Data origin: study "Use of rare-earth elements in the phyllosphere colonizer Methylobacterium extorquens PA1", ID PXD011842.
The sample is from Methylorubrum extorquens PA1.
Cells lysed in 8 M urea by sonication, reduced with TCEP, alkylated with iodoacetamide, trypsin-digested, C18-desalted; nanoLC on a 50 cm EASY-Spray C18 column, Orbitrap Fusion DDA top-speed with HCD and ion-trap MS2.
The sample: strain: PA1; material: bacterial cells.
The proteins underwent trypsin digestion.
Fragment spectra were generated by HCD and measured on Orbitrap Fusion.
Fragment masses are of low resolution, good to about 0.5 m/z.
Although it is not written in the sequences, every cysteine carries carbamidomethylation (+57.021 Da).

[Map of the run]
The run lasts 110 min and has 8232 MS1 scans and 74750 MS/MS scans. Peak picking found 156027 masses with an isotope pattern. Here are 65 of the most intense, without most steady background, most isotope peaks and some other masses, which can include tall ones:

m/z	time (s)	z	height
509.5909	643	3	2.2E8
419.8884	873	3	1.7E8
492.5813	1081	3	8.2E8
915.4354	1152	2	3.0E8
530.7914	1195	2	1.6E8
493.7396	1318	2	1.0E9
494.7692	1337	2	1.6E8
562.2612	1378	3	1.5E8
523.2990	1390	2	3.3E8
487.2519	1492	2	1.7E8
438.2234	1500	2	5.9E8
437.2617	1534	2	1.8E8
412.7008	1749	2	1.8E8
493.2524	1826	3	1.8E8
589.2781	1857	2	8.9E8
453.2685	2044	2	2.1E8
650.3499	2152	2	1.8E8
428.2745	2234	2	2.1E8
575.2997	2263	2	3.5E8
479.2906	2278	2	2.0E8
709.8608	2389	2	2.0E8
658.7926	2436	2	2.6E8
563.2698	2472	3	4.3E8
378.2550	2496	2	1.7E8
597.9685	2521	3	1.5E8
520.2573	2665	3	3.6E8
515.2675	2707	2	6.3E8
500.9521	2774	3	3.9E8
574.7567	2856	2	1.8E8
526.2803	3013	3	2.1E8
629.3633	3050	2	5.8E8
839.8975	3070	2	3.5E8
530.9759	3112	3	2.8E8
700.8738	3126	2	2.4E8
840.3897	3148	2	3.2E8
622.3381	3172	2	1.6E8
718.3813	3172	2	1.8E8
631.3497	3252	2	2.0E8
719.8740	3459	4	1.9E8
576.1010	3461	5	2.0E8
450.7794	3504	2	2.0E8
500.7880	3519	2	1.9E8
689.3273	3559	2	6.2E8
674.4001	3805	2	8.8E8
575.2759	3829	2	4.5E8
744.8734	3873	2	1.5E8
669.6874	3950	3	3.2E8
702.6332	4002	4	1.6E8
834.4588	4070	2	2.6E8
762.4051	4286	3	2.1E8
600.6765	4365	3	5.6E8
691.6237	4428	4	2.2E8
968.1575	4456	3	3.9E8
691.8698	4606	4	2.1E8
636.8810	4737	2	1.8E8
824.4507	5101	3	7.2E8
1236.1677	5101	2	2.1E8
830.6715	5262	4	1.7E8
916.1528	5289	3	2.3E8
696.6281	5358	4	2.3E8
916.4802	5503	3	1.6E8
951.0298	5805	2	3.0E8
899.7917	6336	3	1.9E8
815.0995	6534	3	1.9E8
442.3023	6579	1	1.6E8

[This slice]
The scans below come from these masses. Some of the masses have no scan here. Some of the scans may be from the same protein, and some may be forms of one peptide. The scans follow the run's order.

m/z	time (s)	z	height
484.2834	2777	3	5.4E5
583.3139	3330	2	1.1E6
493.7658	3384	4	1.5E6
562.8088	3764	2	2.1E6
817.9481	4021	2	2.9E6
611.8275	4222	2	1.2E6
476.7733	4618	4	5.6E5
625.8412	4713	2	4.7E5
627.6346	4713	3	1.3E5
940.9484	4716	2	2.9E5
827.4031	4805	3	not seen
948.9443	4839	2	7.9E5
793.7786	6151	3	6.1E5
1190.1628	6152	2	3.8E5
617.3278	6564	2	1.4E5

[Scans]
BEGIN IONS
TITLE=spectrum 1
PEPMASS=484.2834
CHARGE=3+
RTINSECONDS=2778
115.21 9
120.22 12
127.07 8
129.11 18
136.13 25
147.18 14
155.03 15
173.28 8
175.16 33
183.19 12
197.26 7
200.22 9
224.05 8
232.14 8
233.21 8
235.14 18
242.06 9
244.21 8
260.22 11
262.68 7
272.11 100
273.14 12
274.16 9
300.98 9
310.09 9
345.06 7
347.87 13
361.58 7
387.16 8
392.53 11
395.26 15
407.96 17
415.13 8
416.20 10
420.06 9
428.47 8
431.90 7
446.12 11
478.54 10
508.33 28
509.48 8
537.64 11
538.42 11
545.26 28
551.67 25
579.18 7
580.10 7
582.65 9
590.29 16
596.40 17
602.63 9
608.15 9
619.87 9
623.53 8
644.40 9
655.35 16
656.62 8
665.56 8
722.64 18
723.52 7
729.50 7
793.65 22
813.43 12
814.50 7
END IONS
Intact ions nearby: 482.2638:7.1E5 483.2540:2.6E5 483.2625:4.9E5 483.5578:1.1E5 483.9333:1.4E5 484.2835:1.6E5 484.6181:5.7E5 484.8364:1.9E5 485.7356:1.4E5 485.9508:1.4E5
Interpreted peaks: y1 = 175.16; b2-NH3 = 183.19; b2 = 200.22; y2 = 272.11; y3 = 387.16; parent-H2O^3+ = 478.54; y5 = 545.26; b12^2+ = 590.29; a6 = 623.53; b7 = 722.64; b7 13C = 723.52; y7 = 729.50; b8 = 793.65
Sequences that fit:
* AQKPILAALSADPR 90%

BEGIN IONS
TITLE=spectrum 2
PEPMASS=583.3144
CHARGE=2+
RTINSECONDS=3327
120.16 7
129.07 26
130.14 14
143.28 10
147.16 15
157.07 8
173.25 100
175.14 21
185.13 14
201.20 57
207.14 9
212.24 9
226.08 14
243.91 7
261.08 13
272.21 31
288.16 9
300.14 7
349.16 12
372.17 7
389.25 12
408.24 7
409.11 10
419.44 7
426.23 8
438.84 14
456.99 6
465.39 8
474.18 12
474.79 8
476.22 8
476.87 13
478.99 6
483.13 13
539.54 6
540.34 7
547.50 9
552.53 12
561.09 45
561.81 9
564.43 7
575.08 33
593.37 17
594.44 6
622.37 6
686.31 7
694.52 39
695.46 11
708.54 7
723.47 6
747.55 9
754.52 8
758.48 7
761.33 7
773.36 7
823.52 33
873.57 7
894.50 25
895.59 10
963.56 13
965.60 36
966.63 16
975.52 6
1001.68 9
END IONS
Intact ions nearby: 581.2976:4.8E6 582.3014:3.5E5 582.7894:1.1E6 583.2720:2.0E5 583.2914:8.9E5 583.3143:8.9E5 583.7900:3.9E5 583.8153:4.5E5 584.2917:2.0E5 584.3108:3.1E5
Interpreted peaks: imm F = 120.16; y1-H2O = 157.07; a2 = 173.25; y1 = 175.14; b2 = 201.20; b3 = 272.21; y2 = 288.16; y3 = 389.25; y5 = 593.37; y5 13C = 594.44; y6 = 694.52; y6 13C = 695.46; y7 = 823.52; y8 = 894.50; y8 13C = 895.59; a10 = 963.56; y9 = 965.60; y9 13C = 966.63
Sequences that fit:
* SLAAETGFTLR 99%

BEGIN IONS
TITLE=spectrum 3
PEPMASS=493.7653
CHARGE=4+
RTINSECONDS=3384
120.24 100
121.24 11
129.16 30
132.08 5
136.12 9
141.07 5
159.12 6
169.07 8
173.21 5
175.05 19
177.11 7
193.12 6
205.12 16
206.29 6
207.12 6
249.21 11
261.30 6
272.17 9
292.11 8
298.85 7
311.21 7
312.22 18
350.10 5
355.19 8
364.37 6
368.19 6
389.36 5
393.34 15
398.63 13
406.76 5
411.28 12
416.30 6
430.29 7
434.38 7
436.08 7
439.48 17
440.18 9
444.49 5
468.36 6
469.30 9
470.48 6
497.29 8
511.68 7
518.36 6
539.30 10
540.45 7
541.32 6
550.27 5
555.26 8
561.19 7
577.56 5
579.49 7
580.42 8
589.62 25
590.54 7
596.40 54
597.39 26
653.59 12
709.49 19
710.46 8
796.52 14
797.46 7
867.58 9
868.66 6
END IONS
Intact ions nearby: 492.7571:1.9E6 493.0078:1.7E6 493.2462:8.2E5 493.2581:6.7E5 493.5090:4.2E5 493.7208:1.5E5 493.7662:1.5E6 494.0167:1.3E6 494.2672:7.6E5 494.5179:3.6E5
Interpreted peaks: imm F = 120.24; y1 = 175.05; a2 = 177.11; b2 = 205.12; b3 = 292.11; y2 = 312.22; y3-H2O or y12^3+ = 393.34; b7^2+ or y7^2+ = 398.63; y3 = 411.28; y4 = 539.30; y12^2+ = 589.62; y5 = 596.40; y5 13C = 597.39; y13^2+ = 653.59; y6 = 709.49; y6 13C = 710.46; y7 = 796.52; y7 13C = 797.46; y8 = 867.58; y8 13C = 868.66
Sequences that fit:
* FGSFDLKPAAAASLGQVHR 99%

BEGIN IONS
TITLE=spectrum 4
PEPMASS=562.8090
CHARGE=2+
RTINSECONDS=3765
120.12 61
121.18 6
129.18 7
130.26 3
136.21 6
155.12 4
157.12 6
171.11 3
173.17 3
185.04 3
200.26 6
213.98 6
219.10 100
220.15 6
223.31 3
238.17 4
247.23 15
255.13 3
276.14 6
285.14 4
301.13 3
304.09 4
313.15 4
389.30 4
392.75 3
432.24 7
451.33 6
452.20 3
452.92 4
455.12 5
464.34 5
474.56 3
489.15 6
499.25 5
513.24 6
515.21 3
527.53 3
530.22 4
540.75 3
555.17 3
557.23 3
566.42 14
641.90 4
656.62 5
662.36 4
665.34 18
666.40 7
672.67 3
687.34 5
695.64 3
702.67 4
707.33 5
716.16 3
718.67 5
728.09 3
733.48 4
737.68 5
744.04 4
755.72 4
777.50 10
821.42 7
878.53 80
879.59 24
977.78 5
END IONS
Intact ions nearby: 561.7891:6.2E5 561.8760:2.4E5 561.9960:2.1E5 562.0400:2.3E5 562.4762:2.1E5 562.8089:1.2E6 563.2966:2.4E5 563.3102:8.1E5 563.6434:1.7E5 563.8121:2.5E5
Interpreted peaks: imm Y = 136.21; y1-H2O = 157.12; a2 = 219.10; b2 = 247.23; a3 = 276.14; b3 = 304.09; y3 = 451.33; y4 = 566.42; y5 = 665.34; y5 13C = 666.40; y7 = 821.42; y8 = 878.53; y8 13C = 879.59
Sequences that fit:
* FVGGVVDLYR 99%

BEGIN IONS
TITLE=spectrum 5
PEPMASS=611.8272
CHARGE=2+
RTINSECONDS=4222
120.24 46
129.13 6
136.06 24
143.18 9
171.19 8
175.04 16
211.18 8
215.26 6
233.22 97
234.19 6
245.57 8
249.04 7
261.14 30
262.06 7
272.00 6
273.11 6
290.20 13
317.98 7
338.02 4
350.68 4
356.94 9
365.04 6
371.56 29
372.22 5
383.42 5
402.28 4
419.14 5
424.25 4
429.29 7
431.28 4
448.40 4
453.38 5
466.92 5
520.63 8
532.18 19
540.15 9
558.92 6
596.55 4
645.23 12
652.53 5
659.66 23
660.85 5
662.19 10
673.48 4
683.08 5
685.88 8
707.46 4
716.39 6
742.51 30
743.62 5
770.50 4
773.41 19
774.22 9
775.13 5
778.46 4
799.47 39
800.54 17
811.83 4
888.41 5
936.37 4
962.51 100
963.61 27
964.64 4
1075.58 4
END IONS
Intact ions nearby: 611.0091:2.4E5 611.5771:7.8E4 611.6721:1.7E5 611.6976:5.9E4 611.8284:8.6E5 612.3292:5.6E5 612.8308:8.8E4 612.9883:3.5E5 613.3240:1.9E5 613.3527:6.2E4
Interpreted peaks: imm Y = 136.06; y1 = 175.04; a2 = 233.22; b2 = 261.14; y2-NH3 = 273.11; y2 = 290.20; y6^2+ = 371.56; y3-NH3 = 402.28; y3 = 419.14; b3 = 424.25; a4 = 453.38; y4 = 532.18; y5 = 645.23; b6-H2O = 673.48; y6 = 742.51; y6 13C = 743.62; y7 = 799.47; y7 13C = 800.54; y8 = 962.51; y8 13C = 963.61; y9 = 1075.58
Sequences that fit:
* FIYGPLLEDR 99%

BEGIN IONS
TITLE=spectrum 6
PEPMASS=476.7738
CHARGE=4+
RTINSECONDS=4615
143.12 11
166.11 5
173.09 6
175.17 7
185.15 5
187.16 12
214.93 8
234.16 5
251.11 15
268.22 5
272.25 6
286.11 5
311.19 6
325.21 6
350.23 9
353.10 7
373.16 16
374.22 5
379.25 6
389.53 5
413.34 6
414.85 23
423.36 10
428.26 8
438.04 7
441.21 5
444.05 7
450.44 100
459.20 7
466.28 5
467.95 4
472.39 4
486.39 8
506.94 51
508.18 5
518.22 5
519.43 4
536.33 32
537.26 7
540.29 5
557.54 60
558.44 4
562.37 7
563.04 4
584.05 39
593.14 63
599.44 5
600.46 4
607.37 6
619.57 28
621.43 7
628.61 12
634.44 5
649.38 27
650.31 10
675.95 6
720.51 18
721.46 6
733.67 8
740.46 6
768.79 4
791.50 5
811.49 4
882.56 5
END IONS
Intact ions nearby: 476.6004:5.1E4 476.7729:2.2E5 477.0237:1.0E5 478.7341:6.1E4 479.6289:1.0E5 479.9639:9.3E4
Interpreted peaks: y1 = 175.17; b2 = 251.11; y2 = 272.25; b3 = 350.23; y7^2+ = 414.85; y3 = 428.26; y8^2+ = 450.44; y9^2+ = 506.94; b5 = 536.33; b5 13C = 537.26; y4-NH3 = 540.29; y10^2+ = 557.54; y11-H2O^2+ = 584.05; y11^2+ = 593.14; y12-H2O^2+ = 619.57; y12^2+ = 628.61; b6 = 649.38; b6 13C = 650.31; b7 = 720.51; b7 13C = 721.46; y6-NH3 = 740.46; b8 = 791.50; y7-NH3 = 811.49
Sequences that fit:
* IHVADIAATLAASIERPR 99%

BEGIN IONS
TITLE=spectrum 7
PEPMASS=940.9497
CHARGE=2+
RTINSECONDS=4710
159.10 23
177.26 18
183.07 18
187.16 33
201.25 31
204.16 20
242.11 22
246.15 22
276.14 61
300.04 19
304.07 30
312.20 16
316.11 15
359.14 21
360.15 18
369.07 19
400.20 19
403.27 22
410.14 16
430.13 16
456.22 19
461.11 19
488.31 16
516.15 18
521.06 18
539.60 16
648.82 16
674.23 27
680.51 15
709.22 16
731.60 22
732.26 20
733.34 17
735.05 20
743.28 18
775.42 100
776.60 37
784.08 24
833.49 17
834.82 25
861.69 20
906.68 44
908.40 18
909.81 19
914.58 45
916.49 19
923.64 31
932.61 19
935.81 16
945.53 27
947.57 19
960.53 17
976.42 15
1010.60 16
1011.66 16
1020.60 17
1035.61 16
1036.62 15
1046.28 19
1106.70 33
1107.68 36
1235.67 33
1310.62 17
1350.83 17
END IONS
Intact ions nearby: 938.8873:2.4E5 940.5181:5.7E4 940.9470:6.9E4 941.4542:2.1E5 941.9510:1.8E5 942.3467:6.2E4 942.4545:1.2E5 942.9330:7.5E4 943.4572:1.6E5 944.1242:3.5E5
Interpreted peaks: a2 = 159.10; b2 = 187.16; y2 = 246.15; b3 = 316.11; y3 or a4 = 359.14; a5 or y4-H2O = 488.31; b5 = 516.15; b7 or y7 = 775.42; y8 = 906.68; y9 = 1035.61; y10 = 1106.70
Sequences that fit:
* SVEAEMQAEMPTAFIAR 99%

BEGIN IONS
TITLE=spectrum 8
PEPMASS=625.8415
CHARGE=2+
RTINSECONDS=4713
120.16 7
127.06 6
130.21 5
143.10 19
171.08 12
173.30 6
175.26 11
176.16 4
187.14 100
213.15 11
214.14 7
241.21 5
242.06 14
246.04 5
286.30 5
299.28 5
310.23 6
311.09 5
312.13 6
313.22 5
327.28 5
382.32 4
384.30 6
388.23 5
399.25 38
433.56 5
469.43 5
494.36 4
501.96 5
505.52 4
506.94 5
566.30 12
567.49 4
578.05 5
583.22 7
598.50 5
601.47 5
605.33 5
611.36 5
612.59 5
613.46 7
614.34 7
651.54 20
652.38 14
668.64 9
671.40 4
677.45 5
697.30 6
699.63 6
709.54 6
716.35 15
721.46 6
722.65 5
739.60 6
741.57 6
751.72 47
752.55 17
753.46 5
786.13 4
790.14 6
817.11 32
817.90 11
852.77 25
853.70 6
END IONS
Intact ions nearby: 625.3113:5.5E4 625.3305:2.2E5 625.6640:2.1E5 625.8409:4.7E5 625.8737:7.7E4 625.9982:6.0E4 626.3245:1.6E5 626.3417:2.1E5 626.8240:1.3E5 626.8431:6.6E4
Interpreted peaks: y2 = 187.14; b4-H2O = 310.23; y4 = 399.25; b7-NH3 = 566.30; b7-NH3 13C = 567.49; y7 = 668.64; b10 = 852.77; b10 13C = 853.70
Sequences that fit:
* QGAALAAVGLPDPA 80%

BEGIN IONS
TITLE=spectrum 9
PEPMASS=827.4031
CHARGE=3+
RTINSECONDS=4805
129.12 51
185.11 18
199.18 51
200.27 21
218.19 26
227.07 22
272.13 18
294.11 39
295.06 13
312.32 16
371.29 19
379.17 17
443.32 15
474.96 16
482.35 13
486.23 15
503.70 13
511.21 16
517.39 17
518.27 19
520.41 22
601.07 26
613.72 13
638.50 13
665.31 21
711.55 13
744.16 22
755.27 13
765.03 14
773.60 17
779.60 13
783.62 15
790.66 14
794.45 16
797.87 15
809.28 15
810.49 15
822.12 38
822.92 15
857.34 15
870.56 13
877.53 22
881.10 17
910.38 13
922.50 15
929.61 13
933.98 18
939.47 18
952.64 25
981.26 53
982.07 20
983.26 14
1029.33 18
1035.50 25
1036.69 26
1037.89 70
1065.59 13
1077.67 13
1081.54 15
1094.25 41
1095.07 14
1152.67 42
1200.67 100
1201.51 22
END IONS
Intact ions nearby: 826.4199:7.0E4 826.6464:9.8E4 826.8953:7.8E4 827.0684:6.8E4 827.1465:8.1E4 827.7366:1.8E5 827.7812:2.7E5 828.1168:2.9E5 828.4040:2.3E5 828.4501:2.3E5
Interpreted peaks: none made
Sequences that fit: no peptide assigned

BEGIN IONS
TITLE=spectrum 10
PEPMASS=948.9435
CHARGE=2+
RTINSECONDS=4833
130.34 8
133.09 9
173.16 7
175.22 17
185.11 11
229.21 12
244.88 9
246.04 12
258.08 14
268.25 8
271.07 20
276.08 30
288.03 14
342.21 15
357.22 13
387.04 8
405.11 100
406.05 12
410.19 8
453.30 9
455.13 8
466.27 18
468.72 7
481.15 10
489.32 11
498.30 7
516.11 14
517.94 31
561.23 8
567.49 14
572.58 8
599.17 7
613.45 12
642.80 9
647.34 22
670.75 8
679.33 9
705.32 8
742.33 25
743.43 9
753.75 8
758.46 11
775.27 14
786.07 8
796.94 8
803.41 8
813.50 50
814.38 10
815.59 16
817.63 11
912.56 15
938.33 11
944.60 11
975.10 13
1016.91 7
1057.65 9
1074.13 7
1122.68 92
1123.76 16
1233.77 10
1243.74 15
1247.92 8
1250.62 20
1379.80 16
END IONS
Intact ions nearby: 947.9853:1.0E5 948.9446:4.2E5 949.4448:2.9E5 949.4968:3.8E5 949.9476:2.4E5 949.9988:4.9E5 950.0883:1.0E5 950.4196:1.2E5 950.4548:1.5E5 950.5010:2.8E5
Against scan 7, this peptide measures about 15.99 Da heavier. Recurring here: that scan's b5 and y2. Moved by the same mass: scan 7's y10 to 1122.68.
Interpreted peaks: y1 = 175.22; y2-NH3 = 229.21; y2 = 246.04; a3 = 288.03; y3-NH3 = 342.21; b4 = 387.04; y4-NH3 = 489.32; b5-H2O = 498.30; b5 = 516.11; b6 = 647.34; y7-NH3 or b7-NH3 = 758.46; b7 or y7 = 775.27; y10 = 1122.68; y10 13C = 1123.76; y11 = 1250.62
Sequences that fit:
* SVEAEMQAEM(+15.99)PTAFIAR 98%

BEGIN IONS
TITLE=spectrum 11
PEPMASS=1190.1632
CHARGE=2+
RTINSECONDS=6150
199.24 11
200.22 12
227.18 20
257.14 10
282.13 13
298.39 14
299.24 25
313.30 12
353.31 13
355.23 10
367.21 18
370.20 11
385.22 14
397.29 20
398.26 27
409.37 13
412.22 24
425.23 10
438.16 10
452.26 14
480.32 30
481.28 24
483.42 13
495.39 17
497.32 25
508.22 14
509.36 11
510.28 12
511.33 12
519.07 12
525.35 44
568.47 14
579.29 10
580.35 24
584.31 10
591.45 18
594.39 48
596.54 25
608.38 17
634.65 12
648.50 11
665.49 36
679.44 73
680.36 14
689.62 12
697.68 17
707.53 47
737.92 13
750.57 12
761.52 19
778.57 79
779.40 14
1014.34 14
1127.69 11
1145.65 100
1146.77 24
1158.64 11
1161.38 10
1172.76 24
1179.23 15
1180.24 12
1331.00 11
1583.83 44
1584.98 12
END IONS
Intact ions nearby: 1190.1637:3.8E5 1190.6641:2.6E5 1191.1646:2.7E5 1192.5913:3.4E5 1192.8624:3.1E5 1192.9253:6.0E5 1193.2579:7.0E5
Interpreted peaks: y2-H2O = 257.14; b3-NH3 = 282.13; b3 = 299.24; y3-H2O = 370.20; b4 = 412.22; a5 = 497.32; b5 = 525.35; a6 = 568.47; b6-NH3 = 579.29; b6 = 596.54; b7-H2O = 679.44; b8-H2O = 778.57; b8-H2O 13C = 779.40; y10-H2O = 1127.69; y10 = 1145.65; y10 13C = 1146.77; y14 = 1583.83; y14 13C = 1584.98
Sequences that fit:
* VAQLLATVPDLLPPEYAAELQK 90%

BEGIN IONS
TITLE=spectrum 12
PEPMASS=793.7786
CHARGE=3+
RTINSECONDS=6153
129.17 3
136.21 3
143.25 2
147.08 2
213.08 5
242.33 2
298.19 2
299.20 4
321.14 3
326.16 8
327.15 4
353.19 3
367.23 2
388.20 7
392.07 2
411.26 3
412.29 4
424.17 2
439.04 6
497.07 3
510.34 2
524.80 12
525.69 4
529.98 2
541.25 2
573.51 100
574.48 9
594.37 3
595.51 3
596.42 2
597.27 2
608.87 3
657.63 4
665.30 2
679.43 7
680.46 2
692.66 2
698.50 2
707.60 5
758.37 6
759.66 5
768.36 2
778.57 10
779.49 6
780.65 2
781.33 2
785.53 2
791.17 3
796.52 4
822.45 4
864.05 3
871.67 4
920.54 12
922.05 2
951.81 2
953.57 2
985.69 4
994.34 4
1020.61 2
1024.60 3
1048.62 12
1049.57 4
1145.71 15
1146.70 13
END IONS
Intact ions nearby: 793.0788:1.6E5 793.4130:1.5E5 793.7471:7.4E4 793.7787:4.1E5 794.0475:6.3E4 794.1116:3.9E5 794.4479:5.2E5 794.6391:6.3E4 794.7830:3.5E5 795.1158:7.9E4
Same neutral mass as scan 11, in a different charge state and at about the same time. The peaks in common include that scan's b3, b4 and y10.
Interpreted peaks: y1-H2O = 129.17; imm Y = 136.21; y1 = 147.08; b3 = 299.20; y3 = 388.20; b4 = 412.29; y9^2+ = 524.80; y10^2+ = 573.51; b7-H2O = 679.43; b8-H2O = 778.57; b8 = 796.52; y7 = 822.45; y9 = 1048.62; y9 13C = 1049.57; y10 = 1145.71; y10 13C = 1146.70
Sequences that fit:
* VAQLLATVPDLLPPEYAAELQK 99%

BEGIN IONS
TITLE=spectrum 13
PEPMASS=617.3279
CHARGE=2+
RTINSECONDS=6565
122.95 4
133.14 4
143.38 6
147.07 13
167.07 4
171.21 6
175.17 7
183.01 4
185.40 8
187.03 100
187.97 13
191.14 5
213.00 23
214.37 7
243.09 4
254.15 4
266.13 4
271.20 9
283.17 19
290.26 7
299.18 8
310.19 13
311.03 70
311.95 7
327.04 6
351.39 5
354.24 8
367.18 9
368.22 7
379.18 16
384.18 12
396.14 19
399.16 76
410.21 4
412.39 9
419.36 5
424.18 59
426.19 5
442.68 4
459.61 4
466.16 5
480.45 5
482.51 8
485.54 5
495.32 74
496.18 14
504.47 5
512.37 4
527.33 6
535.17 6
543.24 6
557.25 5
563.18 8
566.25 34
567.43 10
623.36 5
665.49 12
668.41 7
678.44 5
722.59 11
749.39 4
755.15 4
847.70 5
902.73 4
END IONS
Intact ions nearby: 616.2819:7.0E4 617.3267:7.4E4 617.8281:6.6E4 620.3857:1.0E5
Interpreted peaks: y2 = 187.03; a4 = 283.17; b4 = 311.03; a5 = 396.14; y4 = 399.16; b5 = 424.18; b6 = 495.32; b6 13C = 496.18; y5 = 512.37; b7 = 566.25; b7 13C = 567.43; b8 = 665.49; y7 = 668.41; b9 = 722.59
Sequences that fit:
* (-17.03)-QGAALAAVGLPDPA 99%

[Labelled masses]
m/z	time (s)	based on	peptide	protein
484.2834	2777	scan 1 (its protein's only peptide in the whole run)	AQKPILAALSADPR	Thioredoxin family protein (A0AAX3WMF5) (rests on one peptide)
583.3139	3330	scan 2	SLAAETGFTLR	SDR family oxidoreductase (A0AAX3WM22)
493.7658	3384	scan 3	FGSFDLKPAAAASLGQVHR	ABC1 atypical kinase-like domain-containing protein (A0A2N9AQN0)
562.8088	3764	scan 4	FVGGVVDLYR	ABC1 atypical kinase-like domain-containing protein (A0A2N9AQN0)
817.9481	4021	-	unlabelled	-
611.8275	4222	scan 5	FIYGPLLEDR	ABC1 atypical kinase-like domain-containing protein (A0A2N9AQN0)
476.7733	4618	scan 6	IHVADIAATLAASIERPR	SDR family oxidoreductase (A0AAX3WM22)
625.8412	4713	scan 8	QGAALAAVGLPDPA (uncertain)	ABC1 atypical kinase-like domain-containing protein (A0A2N9AQN0), if the peptide is right
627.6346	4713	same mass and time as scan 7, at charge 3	SVEAEMQAEMPTAFIAR	MBL fold metallo-hydrolase (A0A1S1P440)
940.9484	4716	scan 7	SVEAEMQAEMPTAFIAR	MBL fold metallo-hydrolase (A0A1S1P440)
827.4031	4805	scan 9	unlabelled	-
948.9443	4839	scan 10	SVEAEMQAEM(+15.99)PTAFIAR	MBL fold metallo-hydrolase (A0A1S1P440)
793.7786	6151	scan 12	VAQLLATVPDLLPPEYAAELQK	ABC1 atypical kinase-like domain-containing protein (A0A2N9AQN0)
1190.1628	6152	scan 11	VAQLLATVPDLLPPEYAAELQK	ABC1 atypical kinase-like domain-containing protein (A0A2N9AQN0)
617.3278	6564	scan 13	(-17.03)-QGAALAAVGLPDPA	ABC1 atypical kinase-like domain-containing protein (A0A2N9AQN0)

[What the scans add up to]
- Scans 2 and 6: 2 peptides of SDR family oxidoreductase (KEC54_13385, A0AAX3WM22, Methylorubrum extorquens). These scans cover residues 38-48 and 186-203 of its 289 residues.
- Scans 3, 4, 5, 11, 12 and 13: 5 peptides of ABC1 atypical kinase-like domain-containing protein (TK0001_3036, A0A2N9AQN0, Methylorubrum extorquens). These scans cover residues 66-87, 116-134, 309-318, 354-363 and 443-456 of its 456 residues. Scan 8 may belong here too.